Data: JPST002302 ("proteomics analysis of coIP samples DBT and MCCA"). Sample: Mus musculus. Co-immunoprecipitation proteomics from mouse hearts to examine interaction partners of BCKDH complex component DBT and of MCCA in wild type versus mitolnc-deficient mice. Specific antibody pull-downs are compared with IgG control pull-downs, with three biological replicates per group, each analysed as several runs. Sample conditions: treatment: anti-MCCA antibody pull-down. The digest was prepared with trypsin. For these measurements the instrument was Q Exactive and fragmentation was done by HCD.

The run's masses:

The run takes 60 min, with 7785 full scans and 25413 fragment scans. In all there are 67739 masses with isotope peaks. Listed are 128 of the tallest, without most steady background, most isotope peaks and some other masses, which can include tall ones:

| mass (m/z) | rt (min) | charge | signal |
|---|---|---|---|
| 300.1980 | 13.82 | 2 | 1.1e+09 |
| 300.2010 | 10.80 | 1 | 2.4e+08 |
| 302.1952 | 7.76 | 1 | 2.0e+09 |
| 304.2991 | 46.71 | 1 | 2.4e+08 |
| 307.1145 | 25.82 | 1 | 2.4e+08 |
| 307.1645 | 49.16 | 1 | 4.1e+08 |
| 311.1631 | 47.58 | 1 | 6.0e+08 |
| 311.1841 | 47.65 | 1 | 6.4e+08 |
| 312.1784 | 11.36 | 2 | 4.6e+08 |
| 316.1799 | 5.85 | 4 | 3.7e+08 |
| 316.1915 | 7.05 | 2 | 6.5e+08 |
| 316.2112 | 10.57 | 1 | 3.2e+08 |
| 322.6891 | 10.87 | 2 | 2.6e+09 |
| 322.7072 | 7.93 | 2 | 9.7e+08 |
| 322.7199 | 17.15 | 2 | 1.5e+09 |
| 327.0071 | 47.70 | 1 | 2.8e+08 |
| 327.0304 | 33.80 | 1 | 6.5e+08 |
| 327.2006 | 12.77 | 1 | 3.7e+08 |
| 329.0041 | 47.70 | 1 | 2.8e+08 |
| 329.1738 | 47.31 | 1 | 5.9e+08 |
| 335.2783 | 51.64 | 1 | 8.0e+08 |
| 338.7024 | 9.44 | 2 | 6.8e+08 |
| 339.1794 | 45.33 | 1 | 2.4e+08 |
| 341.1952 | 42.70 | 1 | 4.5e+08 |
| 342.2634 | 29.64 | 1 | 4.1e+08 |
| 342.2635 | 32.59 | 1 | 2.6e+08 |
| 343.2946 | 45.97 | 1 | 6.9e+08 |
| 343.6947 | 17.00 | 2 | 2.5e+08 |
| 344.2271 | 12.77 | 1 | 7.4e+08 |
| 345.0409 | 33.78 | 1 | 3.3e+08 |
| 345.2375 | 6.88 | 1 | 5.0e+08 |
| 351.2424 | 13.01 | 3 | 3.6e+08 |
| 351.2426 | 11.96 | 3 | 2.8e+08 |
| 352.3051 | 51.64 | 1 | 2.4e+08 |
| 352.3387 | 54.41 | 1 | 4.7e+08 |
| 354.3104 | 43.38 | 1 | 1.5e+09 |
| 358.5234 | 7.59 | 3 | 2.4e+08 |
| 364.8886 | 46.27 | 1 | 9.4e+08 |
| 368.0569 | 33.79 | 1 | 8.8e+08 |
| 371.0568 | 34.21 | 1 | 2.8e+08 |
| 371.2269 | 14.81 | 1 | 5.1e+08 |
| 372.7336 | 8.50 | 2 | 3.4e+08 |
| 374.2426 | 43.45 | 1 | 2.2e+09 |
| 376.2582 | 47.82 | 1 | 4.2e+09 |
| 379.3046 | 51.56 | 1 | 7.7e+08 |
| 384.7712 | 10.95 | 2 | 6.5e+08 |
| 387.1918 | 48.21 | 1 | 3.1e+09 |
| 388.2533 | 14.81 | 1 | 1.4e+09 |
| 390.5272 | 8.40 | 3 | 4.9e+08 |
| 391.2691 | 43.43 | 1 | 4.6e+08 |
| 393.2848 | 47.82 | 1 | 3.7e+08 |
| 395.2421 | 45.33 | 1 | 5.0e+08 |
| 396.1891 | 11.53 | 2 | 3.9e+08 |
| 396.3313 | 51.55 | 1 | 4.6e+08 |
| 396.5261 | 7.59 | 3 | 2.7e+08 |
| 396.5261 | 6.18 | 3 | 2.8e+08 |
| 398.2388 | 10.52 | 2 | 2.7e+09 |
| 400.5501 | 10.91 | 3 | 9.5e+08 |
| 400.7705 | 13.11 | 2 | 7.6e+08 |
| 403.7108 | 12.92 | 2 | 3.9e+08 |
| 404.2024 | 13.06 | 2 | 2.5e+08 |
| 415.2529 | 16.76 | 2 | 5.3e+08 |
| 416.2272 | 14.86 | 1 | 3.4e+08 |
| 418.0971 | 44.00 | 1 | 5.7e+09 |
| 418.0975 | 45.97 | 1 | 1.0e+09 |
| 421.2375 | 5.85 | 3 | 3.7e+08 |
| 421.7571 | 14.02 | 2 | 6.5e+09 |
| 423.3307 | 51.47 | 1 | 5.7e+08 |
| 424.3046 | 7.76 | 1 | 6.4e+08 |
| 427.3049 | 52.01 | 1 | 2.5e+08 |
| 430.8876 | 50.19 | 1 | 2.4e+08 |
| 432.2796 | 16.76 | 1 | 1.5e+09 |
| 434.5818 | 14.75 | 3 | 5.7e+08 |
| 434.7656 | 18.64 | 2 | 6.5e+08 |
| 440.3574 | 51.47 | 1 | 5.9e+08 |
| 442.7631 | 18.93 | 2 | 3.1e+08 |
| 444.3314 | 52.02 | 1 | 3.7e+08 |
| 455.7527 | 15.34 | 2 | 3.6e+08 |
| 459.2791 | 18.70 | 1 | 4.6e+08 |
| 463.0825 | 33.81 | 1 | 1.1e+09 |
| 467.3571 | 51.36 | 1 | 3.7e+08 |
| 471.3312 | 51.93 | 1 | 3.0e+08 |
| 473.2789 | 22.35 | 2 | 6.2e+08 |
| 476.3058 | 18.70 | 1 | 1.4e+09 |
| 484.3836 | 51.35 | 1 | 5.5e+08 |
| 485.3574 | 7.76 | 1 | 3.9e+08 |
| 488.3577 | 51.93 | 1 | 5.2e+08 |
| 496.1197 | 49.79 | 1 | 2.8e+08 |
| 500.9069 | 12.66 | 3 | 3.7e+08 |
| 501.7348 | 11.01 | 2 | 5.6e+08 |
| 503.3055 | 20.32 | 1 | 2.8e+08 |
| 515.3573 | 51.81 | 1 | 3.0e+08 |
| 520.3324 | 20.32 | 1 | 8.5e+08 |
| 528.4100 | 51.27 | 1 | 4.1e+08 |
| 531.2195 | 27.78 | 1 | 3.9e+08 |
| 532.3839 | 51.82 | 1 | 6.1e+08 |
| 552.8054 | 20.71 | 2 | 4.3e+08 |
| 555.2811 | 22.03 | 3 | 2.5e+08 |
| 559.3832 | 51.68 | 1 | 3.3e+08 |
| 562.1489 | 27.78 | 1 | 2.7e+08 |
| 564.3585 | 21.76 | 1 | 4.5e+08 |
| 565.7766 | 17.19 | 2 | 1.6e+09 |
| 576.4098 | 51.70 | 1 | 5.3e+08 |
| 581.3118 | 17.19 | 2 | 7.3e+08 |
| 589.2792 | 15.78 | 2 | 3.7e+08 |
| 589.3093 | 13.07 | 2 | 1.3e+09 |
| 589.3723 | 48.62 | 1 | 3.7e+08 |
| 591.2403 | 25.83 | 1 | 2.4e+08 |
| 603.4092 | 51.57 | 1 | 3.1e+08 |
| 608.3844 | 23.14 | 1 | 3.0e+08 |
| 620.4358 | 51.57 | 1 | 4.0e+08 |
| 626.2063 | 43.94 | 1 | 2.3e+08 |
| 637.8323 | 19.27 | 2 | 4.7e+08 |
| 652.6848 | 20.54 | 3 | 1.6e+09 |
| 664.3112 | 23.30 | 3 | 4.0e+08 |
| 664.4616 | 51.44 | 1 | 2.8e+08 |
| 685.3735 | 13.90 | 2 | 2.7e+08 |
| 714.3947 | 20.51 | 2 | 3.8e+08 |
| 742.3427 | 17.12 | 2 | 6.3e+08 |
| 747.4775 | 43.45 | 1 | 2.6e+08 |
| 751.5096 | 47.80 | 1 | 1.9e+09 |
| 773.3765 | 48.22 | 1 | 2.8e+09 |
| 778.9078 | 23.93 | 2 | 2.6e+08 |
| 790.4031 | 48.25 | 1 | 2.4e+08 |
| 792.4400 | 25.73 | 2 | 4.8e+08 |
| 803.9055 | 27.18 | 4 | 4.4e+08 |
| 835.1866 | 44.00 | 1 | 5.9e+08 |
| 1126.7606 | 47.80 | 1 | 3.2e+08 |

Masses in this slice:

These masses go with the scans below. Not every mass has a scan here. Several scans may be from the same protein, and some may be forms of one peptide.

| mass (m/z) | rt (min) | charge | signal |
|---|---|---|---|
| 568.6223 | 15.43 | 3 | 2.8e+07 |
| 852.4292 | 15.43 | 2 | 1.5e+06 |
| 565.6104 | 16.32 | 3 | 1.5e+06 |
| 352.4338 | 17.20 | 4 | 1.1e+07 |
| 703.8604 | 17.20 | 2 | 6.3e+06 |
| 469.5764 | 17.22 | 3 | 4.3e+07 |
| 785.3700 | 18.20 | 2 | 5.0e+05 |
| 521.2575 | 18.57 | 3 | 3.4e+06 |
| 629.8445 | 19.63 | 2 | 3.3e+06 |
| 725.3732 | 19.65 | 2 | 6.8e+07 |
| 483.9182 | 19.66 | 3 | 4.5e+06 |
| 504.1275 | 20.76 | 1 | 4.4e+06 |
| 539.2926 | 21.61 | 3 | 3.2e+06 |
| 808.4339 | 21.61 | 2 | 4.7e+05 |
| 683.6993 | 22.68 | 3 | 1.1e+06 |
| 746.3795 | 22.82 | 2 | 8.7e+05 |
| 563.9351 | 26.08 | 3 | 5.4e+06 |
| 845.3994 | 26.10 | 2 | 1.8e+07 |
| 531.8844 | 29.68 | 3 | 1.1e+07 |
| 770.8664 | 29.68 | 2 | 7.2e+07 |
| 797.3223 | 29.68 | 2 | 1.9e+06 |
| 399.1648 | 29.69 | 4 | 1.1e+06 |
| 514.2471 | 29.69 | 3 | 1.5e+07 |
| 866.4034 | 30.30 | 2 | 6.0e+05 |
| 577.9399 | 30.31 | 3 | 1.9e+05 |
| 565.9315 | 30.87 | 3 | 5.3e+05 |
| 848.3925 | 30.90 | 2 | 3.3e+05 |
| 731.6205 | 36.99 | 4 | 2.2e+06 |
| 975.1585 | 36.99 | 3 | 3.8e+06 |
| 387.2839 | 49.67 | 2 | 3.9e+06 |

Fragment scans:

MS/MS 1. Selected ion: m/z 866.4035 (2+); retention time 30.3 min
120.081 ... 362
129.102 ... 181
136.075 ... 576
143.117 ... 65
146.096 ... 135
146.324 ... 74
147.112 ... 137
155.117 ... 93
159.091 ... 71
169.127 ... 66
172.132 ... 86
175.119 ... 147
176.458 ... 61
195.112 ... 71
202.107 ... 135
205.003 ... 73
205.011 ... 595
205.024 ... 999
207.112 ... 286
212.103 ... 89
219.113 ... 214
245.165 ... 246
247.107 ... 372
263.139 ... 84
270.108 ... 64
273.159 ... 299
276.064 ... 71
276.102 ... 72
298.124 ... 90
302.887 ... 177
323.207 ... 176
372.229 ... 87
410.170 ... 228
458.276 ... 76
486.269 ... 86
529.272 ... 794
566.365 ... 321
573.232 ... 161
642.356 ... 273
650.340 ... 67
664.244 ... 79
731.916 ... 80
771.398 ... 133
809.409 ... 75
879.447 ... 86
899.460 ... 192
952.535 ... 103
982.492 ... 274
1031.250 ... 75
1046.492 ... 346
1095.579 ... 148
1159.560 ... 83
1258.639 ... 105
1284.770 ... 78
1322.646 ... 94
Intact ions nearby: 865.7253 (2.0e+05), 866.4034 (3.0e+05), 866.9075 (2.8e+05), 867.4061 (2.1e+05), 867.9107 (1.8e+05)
Plausible peptides:
1. [+42.0106]-GFYYLM[+15.9949]QELPQER	85%
Protein: Long-chain specific acyl-CoA dehydrogenase, mitochondrial (Acadl, P51174)
Assigned peaks: 120.081 is immonium F; 136.075 is immonium Y; 175.119 is y1; 219.113 is a2; 247.107 is b2; 410.170 is b3; 529.272 is y4; 573.232 is b4; 642.356 is y5; 771.398 is y6; 899.460 is y7; 982.492 is y8-CH4SO; 1046.492 is y8; 1095.579 is y9-CH4SO; 1258.639 is y10-CH4SO; 1322.646 is y10

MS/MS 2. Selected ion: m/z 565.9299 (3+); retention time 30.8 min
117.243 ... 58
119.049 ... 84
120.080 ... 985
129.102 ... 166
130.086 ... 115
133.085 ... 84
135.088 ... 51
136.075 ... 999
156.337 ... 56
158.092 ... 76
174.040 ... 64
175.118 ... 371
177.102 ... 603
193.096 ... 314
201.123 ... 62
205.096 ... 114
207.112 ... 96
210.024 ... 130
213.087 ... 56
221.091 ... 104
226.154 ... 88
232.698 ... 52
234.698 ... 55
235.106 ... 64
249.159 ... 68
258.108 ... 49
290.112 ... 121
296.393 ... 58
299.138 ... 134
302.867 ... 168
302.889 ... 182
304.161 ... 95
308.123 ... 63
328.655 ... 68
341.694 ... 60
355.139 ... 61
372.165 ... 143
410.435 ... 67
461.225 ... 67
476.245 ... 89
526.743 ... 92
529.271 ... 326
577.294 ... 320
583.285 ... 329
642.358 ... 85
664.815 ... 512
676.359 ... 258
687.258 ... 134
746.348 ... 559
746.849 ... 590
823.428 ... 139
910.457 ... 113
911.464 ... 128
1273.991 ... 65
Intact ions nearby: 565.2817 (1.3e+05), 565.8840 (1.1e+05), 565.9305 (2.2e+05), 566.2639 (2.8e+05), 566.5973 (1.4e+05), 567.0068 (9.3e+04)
Against scan 1, the neutral mass is about 36.02 Da lighter. Shared peaks include scan 1's y1, y4 and y5.
Plausible peptides:
1. GFYYLMQELPQER and a sodium ion in place of a proton (+21.982 Da), position not fixed by the fragments	90%
Protein: Long-chain specific acyl-CoA dehydrogenase, mitochondrial (Acadl, P51174)
Assigned peaks: 120.080 is immonium F; 136.075 is immonium Y; 158.092 is y1-NH3; 175.118 is y1; 177.102 is a2; 205.096 is b2; 258.108 is internal QE; 304.161 is y2; 461.225 is y7++; 526.743 is y8++; 529.271 is y4; 583.285 is y9++; 642.358 is y5; 664.815 is y10++; 746.348 is y11++; 746.849 is y11++ iso1

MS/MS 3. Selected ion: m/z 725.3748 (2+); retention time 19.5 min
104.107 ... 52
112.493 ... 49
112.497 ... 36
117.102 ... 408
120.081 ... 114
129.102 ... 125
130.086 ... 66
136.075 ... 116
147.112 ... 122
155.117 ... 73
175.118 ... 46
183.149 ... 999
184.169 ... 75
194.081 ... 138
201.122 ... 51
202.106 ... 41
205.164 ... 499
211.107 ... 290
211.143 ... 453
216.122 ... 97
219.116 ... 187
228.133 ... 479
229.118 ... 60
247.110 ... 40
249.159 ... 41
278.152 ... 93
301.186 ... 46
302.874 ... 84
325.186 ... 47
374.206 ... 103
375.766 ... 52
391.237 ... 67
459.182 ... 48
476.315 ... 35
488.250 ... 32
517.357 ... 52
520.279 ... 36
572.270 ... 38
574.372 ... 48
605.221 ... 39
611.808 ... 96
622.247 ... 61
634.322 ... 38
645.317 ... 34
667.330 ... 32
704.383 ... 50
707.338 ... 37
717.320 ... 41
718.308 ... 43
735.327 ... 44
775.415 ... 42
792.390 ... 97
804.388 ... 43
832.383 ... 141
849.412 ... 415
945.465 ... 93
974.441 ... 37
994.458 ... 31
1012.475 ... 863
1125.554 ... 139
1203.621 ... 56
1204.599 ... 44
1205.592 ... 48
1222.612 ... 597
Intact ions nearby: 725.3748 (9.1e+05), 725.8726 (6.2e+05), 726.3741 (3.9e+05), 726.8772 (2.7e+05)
Plausible peptides:
1. VQPIYGGTNEIMK	99%
Protein: Long-chain specific acyl-CoA dehydrogenase, mitochondrial (Acadl, P51174)
Assigned peaks: 129.102 is y1-H2O; 130.086 is y1-NH3; 136.075 is immonium Y; 147.112 is y1; 183.149 is internal PI-CO; 211.107 is b2-NH3; 211.143 is internal PI; 228.133 is b2; 278.152 is y2; 325.186 is b3; 374.206 is y3-NH3; 391.237 is y3; 488.250 is internal PIYGG; 520.279 is y4; 611.808 is y11++; 634.322 is y5; 667.330 is y12-NH3++; 792.390 is y7; 832.383 is y8-NH3; 849.412 is y8; 994.458 is y9-H2O; 1012.475 is y9; 1125.554 is y10; 1204.599 is y11-H2O; 1205.592 is y11-NH3; 1222.612 is y11

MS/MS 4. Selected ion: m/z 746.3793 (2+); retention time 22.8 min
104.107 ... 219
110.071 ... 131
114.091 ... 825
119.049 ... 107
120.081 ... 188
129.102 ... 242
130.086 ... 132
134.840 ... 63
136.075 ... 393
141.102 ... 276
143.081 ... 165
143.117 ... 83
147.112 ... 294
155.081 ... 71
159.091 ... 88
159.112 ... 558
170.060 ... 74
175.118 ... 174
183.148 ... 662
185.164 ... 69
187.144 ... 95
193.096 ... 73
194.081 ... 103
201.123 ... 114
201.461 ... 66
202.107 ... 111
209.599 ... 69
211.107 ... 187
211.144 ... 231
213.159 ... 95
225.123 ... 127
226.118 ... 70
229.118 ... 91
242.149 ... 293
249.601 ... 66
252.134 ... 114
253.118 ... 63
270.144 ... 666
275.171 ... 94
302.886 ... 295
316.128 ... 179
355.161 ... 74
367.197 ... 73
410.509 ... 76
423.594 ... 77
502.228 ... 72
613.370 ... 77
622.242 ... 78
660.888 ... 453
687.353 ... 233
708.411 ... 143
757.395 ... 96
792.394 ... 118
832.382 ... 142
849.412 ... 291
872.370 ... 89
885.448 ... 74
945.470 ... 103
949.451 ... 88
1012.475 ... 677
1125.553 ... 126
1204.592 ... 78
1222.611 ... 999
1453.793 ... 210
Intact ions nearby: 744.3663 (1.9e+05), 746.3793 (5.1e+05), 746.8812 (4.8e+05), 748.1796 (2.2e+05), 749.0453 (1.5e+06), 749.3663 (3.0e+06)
Compared with scan 3, the neutral mass is about 42.01 Da heavier. The peaks in common include that scan's y1, y7, y8, y9, y10 and y11. Moved by the same mass: that scan's b2 to 270.144, b3 to 367.197.
Plausible peptides:
1. [+42.0106]-VQPIYGGTNEIMK	70%
Protein: Long-chain specific acyl-CoA dehydrogenase, mitochondrial (Acadl, P51174), if the peptide is right
Assigned peaks: 114.091 is a1; 129.102 is y1-H2O; 130.086 is y1-NH3; 136.075 is immonium Y; 147.112 is y1; 183.148 is internal PI-CO; 211.144 is internal PI; 226.118 is internal QP; 242.149 is a2; 252.134 is b2-H2O; 253.118 is b2-NH3; 270.144 is b2; 367.197 is b3; 792.394 is y7; 832.382 is y8-NH3; 849.412 is y8; 1012.475 is y9; 1125.553 is y10; 1204.592 is y11-H2O; 1222.611 is y11

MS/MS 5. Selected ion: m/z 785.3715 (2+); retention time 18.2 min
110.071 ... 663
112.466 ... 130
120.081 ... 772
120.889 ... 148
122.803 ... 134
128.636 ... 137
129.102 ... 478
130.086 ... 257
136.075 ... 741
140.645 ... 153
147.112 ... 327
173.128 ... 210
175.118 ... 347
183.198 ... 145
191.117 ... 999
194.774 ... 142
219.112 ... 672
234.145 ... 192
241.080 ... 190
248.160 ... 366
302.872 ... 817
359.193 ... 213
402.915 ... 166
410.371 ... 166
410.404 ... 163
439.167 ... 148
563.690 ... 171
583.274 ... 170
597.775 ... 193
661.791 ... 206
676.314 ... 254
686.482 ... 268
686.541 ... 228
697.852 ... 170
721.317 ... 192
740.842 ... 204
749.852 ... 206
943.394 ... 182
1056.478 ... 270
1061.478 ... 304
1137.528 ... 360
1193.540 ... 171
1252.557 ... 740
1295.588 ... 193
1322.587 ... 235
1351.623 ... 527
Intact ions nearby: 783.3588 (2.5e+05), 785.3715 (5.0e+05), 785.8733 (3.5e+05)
Plausible peptides:
1. AFVDSC[+57.0215]LQLHETK, carrying a sodium ion in place of a proton (+21.982 Da) at an undetermined site	90%
Protein: Long-chain specific acyl-CoA dehydrogenase, mitochondrial (Acadl, P51174)
Assigned peaks: 110.071 is immonium H; 120.081 is immonium F; 129.102 is y1-H2O; 130.086 is y1-NH3; 147.112 is y1; 191.117 is a2; 219.112 is b2; 248.160 is y2; 359.193 is y3-H2O; 661.791 is b11++; 676.314 is y11++; 740.842 is y12-H2O++; 749.852 is y12++; 943.394 is b8; 1056.478 is b9; 1193.540 is b10; 1252.557 is y10; 1322.587 is b11; 1351.623 is y11

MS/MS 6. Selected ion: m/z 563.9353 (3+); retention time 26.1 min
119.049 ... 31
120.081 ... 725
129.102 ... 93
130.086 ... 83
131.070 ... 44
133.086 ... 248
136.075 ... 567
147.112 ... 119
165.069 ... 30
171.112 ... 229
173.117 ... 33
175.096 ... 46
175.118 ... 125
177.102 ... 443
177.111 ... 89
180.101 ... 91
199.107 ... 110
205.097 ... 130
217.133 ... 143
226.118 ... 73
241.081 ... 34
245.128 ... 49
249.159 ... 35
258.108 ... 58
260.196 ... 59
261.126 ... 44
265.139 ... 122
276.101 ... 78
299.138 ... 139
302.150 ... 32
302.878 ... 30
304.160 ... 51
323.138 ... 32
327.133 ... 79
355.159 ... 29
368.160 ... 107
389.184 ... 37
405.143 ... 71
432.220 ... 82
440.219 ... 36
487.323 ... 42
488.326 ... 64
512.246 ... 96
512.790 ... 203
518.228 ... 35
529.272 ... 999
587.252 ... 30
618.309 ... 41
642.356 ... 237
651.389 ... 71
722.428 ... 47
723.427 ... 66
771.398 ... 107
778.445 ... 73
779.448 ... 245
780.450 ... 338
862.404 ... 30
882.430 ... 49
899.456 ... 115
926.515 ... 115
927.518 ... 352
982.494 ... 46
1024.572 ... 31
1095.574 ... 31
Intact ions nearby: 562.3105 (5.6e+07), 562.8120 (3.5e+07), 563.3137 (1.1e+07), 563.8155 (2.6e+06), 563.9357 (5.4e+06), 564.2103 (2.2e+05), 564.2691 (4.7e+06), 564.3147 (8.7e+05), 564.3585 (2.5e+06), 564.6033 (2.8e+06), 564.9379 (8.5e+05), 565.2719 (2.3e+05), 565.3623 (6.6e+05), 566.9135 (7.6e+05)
Against scan 1, this peptide measures about 42.01 Da lighter. Recurring here: that scan's y1, y4, y5, y6 and y7. Moved by the same mass: that scan's b2 to 205.097, b3 to 368.160.
Plausible peptides:
1. GFYYLM[+15.9949]QELPQER	99%
Protein: Long-chain specific acyl-CoA dehydrogenase, mitochondrial (Acadl, P51174)
Assigned peaks: 120.081 is immonium F; 136.075 is immonium Y; 175.118 is y1; 177.102 is a2; 205.097 is b2; 226.118 is internal PQ; 258.108 is internal QE; 261.126 is internal LM[+15.9949]; 265.139 is y4++; 276.101 is internal M[+15.9949]Q; 299.138 is internal YY-CO; 304.160 is y2; 327.133 is internal YY; 355.159 is internal PQE; 368.160 is b3; 389.184 is internal LM[+15.9949]Q; 405.143 is internal M[+15.9949]QE; 432.220 is y3; 440.219 is internal YYL; 512.246 is y4-NH3; 518.228 is internal LM[+15.9949]QE; 529.272 is y4; 587.252 is internal YYLM[+15.9949]; 642.356 is y5; 771.398 is y6; 882.430 is y7-NH3; 899.456 is y7; 982.494 is y8-CH4SO; 1095.574 is y9-CH4SO

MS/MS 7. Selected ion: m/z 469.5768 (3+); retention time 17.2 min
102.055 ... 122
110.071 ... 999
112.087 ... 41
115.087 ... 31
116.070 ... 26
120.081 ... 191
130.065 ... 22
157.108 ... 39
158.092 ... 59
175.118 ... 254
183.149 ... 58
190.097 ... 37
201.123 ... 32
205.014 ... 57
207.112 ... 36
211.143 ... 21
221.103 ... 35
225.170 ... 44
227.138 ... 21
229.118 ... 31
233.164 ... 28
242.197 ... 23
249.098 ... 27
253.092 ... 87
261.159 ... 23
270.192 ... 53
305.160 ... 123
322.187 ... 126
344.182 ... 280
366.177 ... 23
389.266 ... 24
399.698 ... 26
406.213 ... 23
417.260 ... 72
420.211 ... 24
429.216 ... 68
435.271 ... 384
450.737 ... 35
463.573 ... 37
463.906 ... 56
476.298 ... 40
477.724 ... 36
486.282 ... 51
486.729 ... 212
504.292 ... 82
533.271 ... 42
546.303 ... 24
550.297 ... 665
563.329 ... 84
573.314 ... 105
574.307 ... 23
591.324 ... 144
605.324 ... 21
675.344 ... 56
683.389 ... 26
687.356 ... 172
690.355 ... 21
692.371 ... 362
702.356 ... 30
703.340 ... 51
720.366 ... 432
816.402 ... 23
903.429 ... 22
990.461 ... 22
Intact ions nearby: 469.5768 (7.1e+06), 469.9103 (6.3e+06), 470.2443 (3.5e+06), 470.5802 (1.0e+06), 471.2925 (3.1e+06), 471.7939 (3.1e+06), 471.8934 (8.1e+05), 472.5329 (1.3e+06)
Plausible peptides:
1. RIFSSEHDIFR	99%
Protein: Long-chain specific acyl-CoA dehydrogenase, mitochondrial (Acadl, P51174)
Assigned peaks: 102.055 is immonium E; 110.071 is immonium H; 112.087 is immonium R-NH3; 120.081 is immonium F; 157.108 is y1-H2O; 158.092 is y1-NH3; 175.118 is y1; 201.123 is internal DI-CO; 229.118 is internal DI; 233.164 is internal IF-CO; 242.197 is a2; 253.092 is internal HD; 261.159 is internal IF; 270.192 is b2; 305.160 is y2-NH3; 322.187 is y2; 344.182 is y5++; 366.177 is internal HDI; 389.266 is a3; 399.698 is y6-H2O++; 417.260 is b3; 420.211 is b7-H2O++; 429.216 is b7++; 435.271 is y3; 463.573 is parent-H2O+++; 463.906 is parent-NH3+++; 476.298 is a4; 477.724 is b8-H2O++; 486.282 is b4-H2O; 486.729 is b8++; 504.292 is b4; 533.271 is y4-NH3; 550.297 is y4; 563.329 is a5; 573.314 is b5-H2O; 591.324 is b5; 687.356 is y5; 692.371 is a6; 702.356 is b6-H2O; 703.340 is b6-NH3; 720.366 is b6; 816.402 is y6; 903.429 is y7; 990.461 is y8

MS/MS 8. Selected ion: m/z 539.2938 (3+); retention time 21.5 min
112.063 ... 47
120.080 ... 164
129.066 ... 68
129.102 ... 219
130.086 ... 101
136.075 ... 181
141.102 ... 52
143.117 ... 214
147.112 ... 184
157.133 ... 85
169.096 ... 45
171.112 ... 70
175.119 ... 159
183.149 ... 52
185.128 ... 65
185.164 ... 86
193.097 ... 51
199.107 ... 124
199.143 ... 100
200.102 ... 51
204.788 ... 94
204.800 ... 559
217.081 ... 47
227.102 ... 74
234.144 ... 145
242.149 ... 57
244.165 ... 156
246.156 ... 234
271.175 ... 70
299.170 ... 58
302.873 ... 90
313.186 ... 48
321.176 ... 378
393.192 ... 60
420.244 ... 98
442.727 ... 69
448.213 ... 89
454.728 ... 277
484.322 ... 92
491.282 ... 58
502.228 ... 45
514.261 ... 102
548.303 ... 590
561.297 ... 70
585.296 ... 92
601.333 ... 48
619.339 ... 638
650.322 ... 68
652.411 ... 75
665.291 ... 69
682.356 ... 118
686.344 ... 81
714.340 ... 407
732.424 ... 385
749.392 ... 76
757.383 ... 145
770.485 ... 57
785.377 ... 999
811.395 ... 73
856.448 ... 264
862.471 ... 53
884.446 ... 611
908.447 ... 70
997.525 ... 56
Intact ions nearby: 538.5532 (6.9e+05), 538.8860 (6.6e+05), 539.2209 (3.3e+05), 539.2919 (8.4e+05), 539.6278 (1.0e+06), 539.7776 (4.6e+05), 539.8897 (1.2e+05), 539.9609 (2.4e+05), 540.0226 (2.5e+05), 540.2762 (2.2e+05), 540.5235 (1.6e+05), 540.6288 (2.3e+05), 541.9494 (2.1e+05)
Plausible peptides:
1. LREDAEAVLAGAVSSK	99%
Protein: Mitochondrial coenzyme A transporter SLC25A42 (Slc25a42, Q8R0Y8)
Assigned peaks: 129.066 is internal AG; 129.102 is y1-H2O; 130.086 is y1-NH3; 143.117 is internal AV-CO; 147.112 is y1; 157.133 is internal LA-CO; 171.112 is internal AV; 185.128 is internal LA; 200.102 is internal AGA; 234.144 is y2; 242.149 is internal LAG; 299.170 is internal AGAV; 313.186 is internal LAGA; 321.176 is y3; 393.192 is b7++; 420.244 is y4; 442.727 is b8++; 491.282 is y5; 514.261 is b4; 548.303 is y6; 585.296 is b5; 601.333 is y7-H2O; 619.339 is y7; 686.344 is a6; 714.340 is b6; 732.424 is y8; 757.383 is a7; 785.377 is b7; 856.448 is a8; 884.446 is b8; 997.525 is b9

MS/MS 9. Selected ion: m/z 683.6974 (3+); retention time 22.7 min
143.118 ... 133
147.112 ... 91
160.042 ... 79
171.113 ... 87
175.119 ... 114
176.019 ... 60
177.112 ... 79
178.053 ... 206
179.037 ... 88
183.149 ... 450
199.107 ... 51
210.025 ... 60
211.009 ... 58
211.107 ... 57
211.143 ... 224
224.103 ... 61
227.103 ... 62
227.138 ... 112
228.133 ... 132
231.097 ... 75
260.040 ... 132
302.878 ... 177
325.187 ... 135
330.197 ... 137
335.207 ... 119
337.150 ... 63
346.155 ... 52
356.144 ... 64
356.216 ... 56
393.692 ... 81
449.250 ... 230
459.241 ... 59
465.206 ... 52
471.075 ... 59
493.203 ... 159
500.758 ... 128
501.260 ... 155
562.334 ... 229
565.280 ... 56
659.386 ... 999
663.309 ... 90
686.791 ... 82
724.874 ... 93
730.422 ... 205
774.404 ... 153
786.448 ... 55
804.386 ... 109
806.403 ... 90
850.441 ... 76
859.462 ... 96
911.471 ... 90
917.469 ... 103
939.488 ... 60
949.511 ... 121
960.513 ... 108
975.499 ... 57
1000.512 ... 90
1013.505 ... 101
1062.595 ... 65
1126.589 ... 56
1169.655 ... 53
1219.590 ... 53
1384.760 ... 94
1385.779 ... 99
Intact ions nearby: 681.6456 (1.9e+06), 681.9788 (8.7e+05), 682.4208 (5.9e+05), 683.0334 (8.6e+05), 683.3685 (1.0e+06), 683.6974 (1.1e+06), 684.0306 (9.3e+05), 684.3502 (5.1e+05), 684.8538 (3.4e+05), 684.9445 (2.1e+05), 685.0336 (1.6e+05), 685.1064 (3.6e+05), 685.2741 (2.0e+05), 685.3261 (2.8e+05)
Relative to scan 3, this peptide measures about 599.34 Da heavier. The peaks in common include that scan's b2 and b3. Moved by the same mass, divided by the ion's charge: that scan's y11++ to 911.471 (y16++ here).
Plausible peptides:
1. VQPIYGGTN[+0.9840]EIM[+15.9949]KELIAR	60%
Protein: Long-chain specific acyl-CoA dehydrogenase, mitochondrial (Acadl, P51174), if the peptide is right
Assigned peaks: 175.119 is y1; 211.107 is b2-NH3; 228.133 is b2; 325.187 is b3; 724.874 is y13++; 774.404 is y14-CH4SO++; 806.403 is y14++; 859.462 is y7-NH3; 911.471 is y16++; 975.499 is y17++; 1169.655 is y10-CH4SO

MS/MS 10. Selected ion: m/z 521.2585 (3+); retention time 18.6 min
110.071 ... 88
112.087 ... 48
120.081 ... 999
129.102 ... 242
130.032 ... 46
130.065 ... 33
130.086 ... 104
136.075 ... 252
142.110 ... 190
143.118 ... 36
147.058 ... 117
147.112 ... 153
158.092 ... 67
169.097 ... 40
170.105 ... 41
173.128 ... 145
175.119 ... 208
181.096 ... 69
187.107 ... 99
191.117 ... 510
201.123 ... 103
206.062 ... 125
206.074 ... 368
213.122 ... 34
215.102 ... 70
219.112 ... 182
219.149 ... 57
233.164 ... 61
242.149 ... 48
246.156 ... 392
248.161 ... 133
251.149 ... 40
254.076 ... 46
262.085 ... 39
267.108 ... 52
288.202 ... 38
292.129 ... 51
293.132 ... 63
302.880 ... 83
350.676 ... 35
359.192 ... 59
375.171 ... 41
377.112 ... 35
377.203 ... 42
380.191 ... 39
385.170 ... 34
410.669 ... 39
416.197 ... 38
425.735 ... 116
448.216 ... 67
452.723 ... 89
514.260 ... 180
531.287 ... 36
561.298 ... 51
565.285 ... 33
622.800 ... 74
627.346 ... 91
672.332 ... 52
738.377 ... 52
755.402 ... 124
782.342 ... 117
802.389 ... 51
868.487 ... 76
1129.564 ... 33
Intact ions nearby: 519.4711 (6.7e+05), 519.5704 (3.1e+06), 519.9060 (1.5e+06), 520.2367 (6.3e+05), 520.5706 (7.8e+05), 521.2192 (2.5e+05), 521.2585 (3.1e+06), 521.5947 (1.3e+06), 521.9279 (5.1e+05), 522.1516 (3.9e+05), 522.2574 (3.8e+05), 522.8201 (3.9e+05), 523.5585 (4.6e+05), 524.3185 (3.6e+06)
Against scan 5, this peptide measures about 7.97 Da lighter. Recurring here: scan 5's b2, y1 and y2. Shifted by that mass, divided by the ion's charge: that scan's y11++ to 672.332.
Plausible peptides:
1. AFVDSC[+71.0371]LQLHETK	75%
Protein: Long-chain specific acyl-CoA dehydrogenase, mitochondrial (Acadl, P51174), if the peptide is right
Assigned peaks: 110.071 is immonium H; 120.081 is immonium F; 129.102 is y1-H2O; 130.086 is y1-NH3; 147.112 is y1; 187.107 is internal VD-CO; 191.117 is a2; 215.102 is internal VD; 219.112 is b2; 242.149 is internal LQ; 248.161 is y2; 251.149 is internal LH; 262.085 is internal SC[+71.0371]; 267.108 is internal HE; 359.192 is y3-H2O; 375.171 is internal SC[+71.0371]L; 377.112 is internal DSC[+71.0371]; 377.203 is y3; 380.191 is internal LHE; 416.197 is internal C[+71.0371]LQ; 514.260 is y4; 565.285 is y9++; 622.800 is y10++; 627.346 is y5; 672.332 is y11++; 738.377 is y6-NH3; 755.402 is y6; 868.487 is y7; 1129.564 is y9

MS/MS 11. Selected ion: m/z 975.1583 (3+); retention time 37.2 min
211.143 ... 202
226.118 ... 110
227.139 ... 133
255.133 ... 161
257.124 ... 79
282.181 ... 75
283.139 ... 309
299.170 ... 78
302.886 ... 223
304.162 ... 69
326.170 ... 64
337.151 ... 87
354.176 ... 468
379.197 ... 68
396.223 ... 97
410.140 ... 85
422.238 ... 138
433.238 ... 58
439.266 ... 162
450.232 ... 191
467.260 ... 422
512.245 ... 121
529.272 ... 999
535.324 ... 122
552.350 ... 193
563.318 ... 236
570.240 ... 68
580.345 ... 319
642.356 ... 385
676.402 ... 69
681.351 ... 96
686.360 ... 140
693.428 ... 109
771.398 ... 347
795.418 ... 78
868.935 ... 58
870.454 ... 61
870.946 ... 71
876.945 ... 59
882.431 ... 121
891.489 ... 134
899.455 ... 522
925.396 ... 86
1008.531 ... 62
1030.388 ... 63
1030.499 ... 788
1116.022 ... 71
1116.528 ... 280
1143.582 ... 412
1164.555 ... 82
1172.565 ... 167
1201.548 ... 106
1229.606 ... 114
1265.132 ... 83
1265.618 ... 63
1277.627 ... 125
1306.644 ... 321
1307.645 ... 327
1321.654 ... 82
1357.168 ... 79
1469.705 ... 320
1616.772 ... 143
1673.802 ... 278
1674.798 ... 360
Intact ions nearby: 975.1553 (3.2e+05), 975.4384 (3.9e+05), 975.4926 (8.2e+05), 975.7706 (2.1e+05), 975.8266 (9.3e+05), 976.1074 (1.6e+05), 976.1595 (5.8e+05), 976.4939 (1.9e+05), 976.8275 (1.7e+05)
Compared with scan 2, this peptide measures about 1227.69 Da heavier. The peaks in common include that scan's y2, y4 and y5.
Plausible peptides:
1. LPANALLGEENKGFYYLMQELPQER	99%
Protein: Long-chain specific acyl-CoA dehydrogenase, mitochondrial (Acadl, P51174)
Assigned peaks: 211.143 is b2; 226.118 is internal PQ; 257.124 is internal ANA; 282.181 is b3; 283.139 is internal PAN; 299.170 is internal NAL; 304.162 is y2; 354.176 is internal PANA; 379.197 is b4-NH3; 396.223 is b4; 439.266 is a5; 450.232 is y7++; 467.260 is b5; 512.245 is y4-NH3; 529.272 is y4; 552.350 is a6; 563.318 is b6-NH3; 580.345 is b6; 642.356 is y5; 676.402 is b7-NH3; 693.428 is b7; 771.398 is y6; 882.431 is y7-NH3; 899.455 is y7; 1008.531 is b10; 1030.499 is y8; 1116.022 is y18++; 1143.582 is y9; 1172.565 is y19++; 1306.644 is y10; 1307.645 is y10 iso1; 1321.654 is y22++; 1357.168 is y23++; 1469.705 is y11; 1616.772 is y12; 1673.802 is y13; 1674.798 is y13 iso1

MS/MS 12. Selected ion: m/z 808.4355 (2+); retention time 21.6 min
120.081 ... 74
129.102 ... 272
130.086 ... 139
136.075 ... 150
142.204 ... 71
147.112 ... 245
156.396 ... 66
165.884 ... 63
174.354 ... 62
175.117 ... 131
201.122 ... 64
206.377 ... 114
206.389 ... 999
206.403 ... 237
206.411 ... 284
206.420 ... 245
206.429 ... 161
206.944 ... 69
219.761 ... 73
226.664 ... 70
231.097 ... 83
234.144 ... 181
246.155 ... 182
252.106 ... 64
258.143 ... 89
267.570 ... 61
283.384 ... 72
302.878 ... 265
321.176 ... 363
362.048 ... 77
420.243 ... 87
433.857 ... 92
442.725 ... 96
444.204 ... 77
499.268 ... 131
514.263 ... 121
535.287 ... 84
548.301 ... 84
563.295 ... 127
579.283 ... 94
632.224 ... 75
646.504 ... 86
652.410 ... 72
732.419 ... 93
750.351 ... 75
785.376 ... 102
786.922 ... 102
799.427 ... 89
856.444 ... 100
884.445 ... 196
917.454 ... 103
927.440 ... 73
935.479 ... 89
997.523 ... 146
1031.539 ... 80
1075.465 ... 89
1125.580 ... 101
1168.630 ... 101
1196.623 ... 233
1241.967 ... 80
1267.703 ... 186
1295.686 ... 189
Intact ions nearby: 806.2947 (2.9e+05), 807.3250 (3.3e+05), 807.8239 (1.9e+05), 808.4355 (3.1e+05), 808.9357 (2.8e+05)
Same neutral mass as scan 8, at another charge and at about the same time. The peaks in common include that scan's b8++, b9, y1, y2, y3, y4, y6 and y8.
Plausible peptides:
1. LREDAEAVLAGAVSSK	99%
Protein: Mitochondrial coenzyme A transporter SLC25A42 (Slc25a42, Q8R0Y8)
Assigned peaks: 129.102 is y1-H2O; 130.086 is y1-NH3; 147.112 is y1; 234.144 is y2; 258.143 is internal AVS; 321.176 is y3; 420.243 is y4; 442.725 is b8++; 499.268 is b9++; 514.263 is b4; 548.301 is y6; 563.295 is b11++; 732.419 is y8; 785.376 is b7; 799.427 is parent-H2O++; 856.444 is a8; 884.445 is b8; 997.523 is b9; 1125.580 is b11; 1168.630 is a12; 1196.623 is b12; 1267.703 is a13; 1295.686 is b13

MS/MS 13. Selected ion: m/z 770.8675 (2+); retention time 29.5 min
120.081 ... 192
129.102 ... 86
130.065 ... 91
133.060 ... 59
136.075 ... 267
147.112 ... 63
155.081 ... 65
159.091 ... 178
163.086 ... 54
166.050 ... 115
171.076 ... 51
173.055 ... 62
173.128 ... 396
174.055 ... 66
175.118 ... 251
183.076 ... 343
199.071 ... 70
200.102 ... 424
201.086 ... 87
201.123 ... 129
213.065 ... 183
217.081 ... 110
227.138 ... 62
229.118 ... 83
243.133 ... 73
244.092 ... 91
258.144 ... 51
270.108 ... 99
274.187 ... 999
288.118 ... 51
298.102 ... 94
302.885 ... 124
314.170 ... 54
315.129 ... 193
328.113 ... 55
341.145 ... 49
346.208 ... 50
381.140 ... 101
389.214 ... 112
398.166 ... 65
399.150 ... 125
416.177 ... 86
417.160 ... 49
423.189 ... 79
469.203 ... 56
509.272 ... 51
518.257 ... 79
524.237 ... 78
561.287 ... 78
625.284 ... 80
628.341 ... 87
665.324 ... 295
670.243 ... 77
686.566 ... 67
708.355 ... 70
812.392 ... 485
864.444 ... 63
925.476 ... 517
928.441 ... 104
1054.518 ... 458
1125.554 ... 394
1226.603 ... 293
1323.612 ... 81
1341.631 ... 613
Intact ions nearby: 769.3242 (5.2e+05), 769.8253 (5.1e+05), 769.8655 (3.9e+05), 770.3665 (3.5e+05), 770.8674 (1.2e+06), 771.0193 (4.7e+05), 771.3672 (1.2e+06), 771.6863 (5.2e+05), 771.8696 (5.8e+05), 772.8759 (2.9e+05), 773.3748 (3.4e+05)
Plausible peptides:
1. AQDTAELFFEDVR	99%
Protein: Long-chain specific acyl-CoA dehydrogenase, mitochondrial (Acadl, P51174)
Assigned peaks: 120.081 is immonium F; 175.118 is y1; 183.076 is b2-NH3; 199.071 is internal DT-H2O; 200.102 is b2; 201.086 is internal AE; 217.081 is internal DT; 243.133 is internal EL; 244.092 is internal QD; 270.108 is internal DTA-H2O; 274.187 is y2; 288.118 is internal DTA; 298.102 is b3-NH3; 314.170 is internal AEL; 315.129 is b3; 389.214 is y3; 398.166 is b4-H2O; 399.150 is b4-NH3; 416.177 is b4; 417.160 is internal DTAE; 469.203 is b5-H2O; 518.257 is y4; 665.324 is y5; 812.392 is y6; 925.476 is y7; 1054.518 is y8; 1125.554 is y9; 1226.603 is y10; 1323.612 is y11-H2O; 1341.631 is y11

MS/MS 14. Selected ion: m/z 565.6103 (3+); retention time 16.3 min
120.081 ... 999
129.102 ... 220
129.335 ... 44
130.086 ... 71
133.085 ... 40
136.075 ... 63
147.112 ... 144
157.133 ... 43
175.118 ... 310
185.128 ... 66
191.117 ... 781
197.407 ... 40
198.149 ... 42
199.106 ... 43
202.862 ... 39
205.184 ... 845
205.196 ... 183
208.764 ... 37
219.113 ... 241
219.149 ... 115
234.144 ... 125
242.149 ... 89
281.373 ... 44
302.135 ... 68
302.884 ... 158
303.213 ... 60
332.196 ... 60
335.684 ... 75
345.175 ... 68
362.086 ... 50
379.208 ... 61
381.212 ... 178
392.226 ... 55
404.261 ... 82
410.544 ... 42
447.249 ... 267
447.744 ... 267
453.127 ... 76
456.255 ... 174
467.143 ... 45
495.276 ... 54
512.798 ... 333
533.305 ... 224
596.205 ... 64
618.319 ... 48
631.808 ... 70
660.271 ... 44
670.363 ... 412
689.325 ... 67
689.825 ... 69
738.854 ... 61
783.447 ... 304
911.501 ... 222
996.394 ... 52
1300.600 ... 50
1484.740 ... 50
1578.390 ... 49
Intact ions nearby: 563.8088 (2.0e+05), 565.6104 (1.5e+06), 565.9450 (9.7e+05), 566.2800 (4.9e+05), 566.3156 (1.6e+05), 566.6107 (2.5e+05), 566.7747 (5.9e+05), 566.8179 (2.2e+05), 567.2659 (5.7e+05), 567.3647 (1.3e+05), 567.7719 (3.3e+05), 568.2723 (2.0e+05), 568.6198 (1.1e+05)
Plausible peptides:
1. AFVDSC[+47.9847]LQLHETKR	85%
Protein: Long-chain specific acyl-CoA dehydrogenase, mitochondrial (Acadl, P51174)
Assigned peaks: 120.081 is immonium F; 175.118 is y1; 191.117 is a2; 219.113 is b2; 242.149 is internal LQ; 302.135 is internal VDS; 303.213 is y2; 335.684 is y5++; 379.208 is internal QLH; 392.226 is y6++; 404.261 is y3; 447.249 is y7-H2O++; 447.744 is y7-NH3++; 453.127 is internal VDSC[+47.9847]; 456.255 is y7++; 467.143 is internal DSC[+47.9847]L; 512.798 is y8++; 533.305 is y4; 631.808 is y10++; 670.363 is y5; 689.325 is y11++; 689.825 is y11++ iso1; 738.854 is y12++; 783.447 is y6; 911.501 is y7

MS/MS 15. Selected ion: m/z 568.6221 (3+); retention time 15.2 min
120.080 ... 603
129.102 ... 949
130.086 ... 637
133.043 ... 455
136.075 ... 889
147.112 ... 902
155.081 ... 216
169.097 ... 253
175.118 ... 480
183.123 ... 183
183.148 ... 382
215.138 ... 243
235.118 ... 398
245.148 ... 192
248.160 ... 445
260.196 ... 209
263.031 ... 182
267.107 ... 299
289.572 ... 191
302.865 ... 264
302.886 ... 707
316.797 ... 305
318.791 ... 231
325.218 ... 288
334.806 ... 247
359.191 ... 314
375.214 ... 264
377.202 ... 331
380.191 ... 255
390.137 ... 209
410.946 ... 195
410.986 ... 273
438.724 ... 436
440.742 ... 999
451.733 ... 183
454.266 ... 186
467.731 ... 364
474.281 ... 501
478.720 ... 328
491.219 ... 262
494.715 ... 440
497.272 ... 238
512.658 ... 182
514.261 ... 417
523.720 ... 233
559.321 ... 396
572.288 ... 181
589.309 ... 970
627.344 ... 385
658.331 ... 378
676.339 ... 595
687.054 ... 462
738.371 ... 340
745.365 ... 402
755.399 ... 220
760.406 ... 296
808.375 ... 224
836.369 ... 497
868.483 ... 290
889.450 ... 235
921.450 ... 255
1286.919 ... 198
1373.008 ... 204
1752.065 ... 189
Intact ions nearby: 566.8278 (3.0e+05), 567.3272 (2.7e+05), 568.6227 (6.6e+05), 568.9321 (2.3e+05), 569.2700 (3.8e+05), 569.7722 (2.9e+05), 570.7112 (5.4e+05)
Plausible peptides:
1. RAFVDSC[+57.0215]LQLHETK	99%
Protein: Long-chain specific acyl-CoA dehydrogenase, mitochondrial (Acadl, P51174)
Assigned peaks: 120.080 is immonium F; 129.102 is y1-H2O; 130.086 is y1-NH3; 133.043 is immonium C(cam); 147.112 is y1; 248.160 is y2; 359.191 is y3-H2O; 375.214 is b3; 377.202 is y3; 380.191 is internal LHE; 474.281 is b4; 514.261 is y4; 589.309 is b5; 627.344 is y5; 658.331 is b6-H2O; 676.339 is b6; 738.371 is y6-NH3; 755.399 is y6; 808.375 is a7; 836.369 is b7; 868.483 is y7

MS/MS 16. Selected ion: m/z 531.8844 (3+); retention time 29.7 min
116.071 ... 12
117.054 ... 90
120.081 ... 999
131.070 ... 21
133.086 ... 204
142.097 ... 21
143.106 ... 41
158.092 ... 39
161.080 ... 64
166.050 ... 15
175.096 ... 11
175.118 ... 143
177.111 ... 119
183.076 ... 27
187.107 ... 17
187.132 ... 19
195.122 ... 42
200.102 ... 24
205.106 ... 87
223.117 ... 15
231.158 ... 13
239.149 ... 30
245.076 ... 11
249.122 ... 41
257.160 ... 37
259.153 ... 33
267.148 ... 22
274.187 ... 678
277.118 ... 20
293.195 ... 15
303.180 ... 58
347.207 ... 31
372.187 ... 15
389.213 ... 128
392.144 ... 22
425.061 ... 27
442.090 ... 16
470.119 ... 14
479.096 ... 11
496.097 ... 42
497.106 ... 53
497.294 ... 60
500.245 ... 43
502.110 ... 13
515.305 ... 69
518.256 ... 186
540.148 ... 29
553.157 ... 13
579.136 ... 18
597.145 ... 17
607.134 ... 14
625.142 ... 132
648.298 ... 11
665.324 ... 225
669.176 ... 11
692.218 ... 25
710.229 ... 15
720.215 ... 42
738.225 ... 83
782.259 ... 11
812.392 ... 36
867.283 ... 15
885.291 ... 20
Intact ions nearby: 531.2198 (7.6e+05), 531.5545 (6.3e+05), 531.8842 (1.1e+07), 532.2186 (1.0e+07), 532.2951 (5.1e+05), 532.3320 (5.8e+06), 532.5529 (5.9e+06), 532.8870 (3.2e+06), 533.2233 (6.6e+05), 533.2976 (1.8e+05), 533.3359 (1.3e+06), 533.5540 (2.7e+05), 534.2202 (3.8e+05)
Relative to scan 13, the neutral mass is about 52.91 Da heavier. Recurring here: that scan's b2, y1, y2, y3, y4, y5 and y6.
Plausible peptides:
1. AQDTAELFFEDVR + an iron(III) ion in place of three protons (+52.911 Da) (site open)	90%
Protein: Long-chain specific acyl-CoA dehydrogenase, mitochondrial (Acadl, P51174)
Assigned peaks: 120.081 is immonium F; 158.092 is y1-NH3; 175.118 is y1; 183.076 is b2-NH3; 200.102 is b2; 245.076 is internal ED; 249.122 is internal FE-CO; 257.160 is y2-NH3; 274.187 is y2; 277.118 is internal FE; 372.187 is y3-NH3; 389.213 is y3; 392.144 is internal FED; 500.245 is y4-H2O; 518.256 is y4; 648.298 is y5-NH3; 665.324 is y5; 812.392 is y6

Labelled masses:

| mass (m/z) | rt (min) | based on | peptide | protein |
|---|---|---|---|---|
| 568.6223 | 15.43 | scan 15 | RAFVDSC[+57.0215]LQLHETK | Acadl |
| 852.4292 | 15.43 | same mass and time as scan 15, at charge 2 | RAFVDSC[+57.0215]LQLHETK | Acadl |
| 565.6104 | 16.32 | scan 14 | AFVDSC[+47.9847]LQLHETKR | Acadl |
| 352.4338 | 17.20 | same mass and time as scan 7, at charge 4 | RIFSSEHDIFR | Acadl |
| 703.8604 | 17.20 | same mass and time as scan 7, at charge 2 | RIFSSEHDIFR | Acadl |
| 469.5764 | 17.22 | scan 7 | RIFSSEHDIFR | Acadl |
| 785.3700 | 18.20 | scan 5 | AFVDSC[+57.0215]LQLHETK + a sodium ion in place of a proton (+21.982 Da) (site open) | Acadl |
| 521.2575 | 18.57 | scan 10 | AFVDSC[+71.0371]LQLHETK (uncertain) | Acadl, if the peptide is right |
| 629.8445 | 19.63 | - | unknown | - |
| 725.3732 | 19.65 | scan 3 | VQPIYGGTNEIMK | Acadl |
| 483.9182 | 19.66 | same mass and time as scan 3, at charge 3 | VQPIYGGTNEIMK | Acadl |
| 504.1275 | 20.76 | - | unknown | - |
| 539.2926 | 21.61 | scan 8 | LREDAEAVLAGAVSSK | Slc25a42 |
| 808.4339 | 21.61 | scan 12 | LREDAEAVLAGAVSSK | Slc25a42 |
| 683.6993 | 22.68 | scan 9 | VQPIYGGTN[+0.9840]EIM[+15.9949]KELIAR (uncertain) | Acadl, if the peptide is right |
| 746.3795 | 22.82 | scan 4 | [+42.0106]-VQPIYGGTNEIMK (uncertain) | Acadl, if the peptide is right |
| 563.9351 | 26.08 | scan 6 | GFYYLM[+15.9949]QELPQER | Acadl |
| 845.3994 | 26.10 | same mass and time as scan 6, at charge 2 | GFYYLM[+15.9949]QELPQER | Acadl |
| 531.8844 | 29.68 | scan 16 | AQDTAELFFEDVR + an iron(III) ion in place of three protons (+52.911 Da) (site open) | Acadl |
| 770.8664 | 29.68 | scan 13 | AQDTAELFFEDVR | Acadl |
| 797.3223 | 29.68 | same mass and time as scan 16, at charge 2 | AQDTAELFFEDVR plus an iron(III) ion in place of three protons (+52.911 Da), site not determined | Acadl |
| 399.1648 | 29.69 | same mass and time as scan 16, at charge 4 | AQDTAELFFEDVR and an iron(III) ion in place of three protons (+52.911 Da), position not fixed by the fragments | Acadl |
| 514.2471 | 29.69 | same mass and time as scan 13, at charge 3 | AQDTAELFFEDVR | Acadl |
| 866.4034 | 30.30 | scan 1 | [+42.0106]-GFYYLM[+15.9949]QELPQER | Acadl |
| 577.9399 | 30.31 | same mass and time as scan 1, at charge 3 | [+42.0106]-GFYYLM[+15.9949]QELPQER | Acadl |
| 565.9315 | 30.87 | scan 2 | GFYYLMQELPQER with a sodium ion in place of a proton (+21.982 Da) (unlocalised) | Acadl |
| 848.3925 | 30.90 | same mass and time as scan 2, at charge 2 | GFYYLMQELPQER with a sodium ion in place of a proton (+21.982 Da); the site is not settled | Acadl |
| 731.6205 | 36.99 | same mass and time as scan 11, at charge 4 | LPANALLGEENKGFYYLMQELPQER | Acadl |
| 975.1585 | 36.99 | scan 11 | LPANALLGEENKGFYYLMQELPQER | Acadl |
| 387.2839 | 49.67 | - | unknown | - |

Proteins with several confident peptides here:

- Scans 1, 2, 3, 5, 6, 7, 11, 13, 14, 15 and 16: 8 peptides of Long-chain specific acyl-CoA dehydrogenase, mitochondrial (Acadl, P51174). These scans cover residues 51-61, 255-292, 345-359 and 407-419 of its 430 residues. Scans 4, 9 and 10 may belong here too.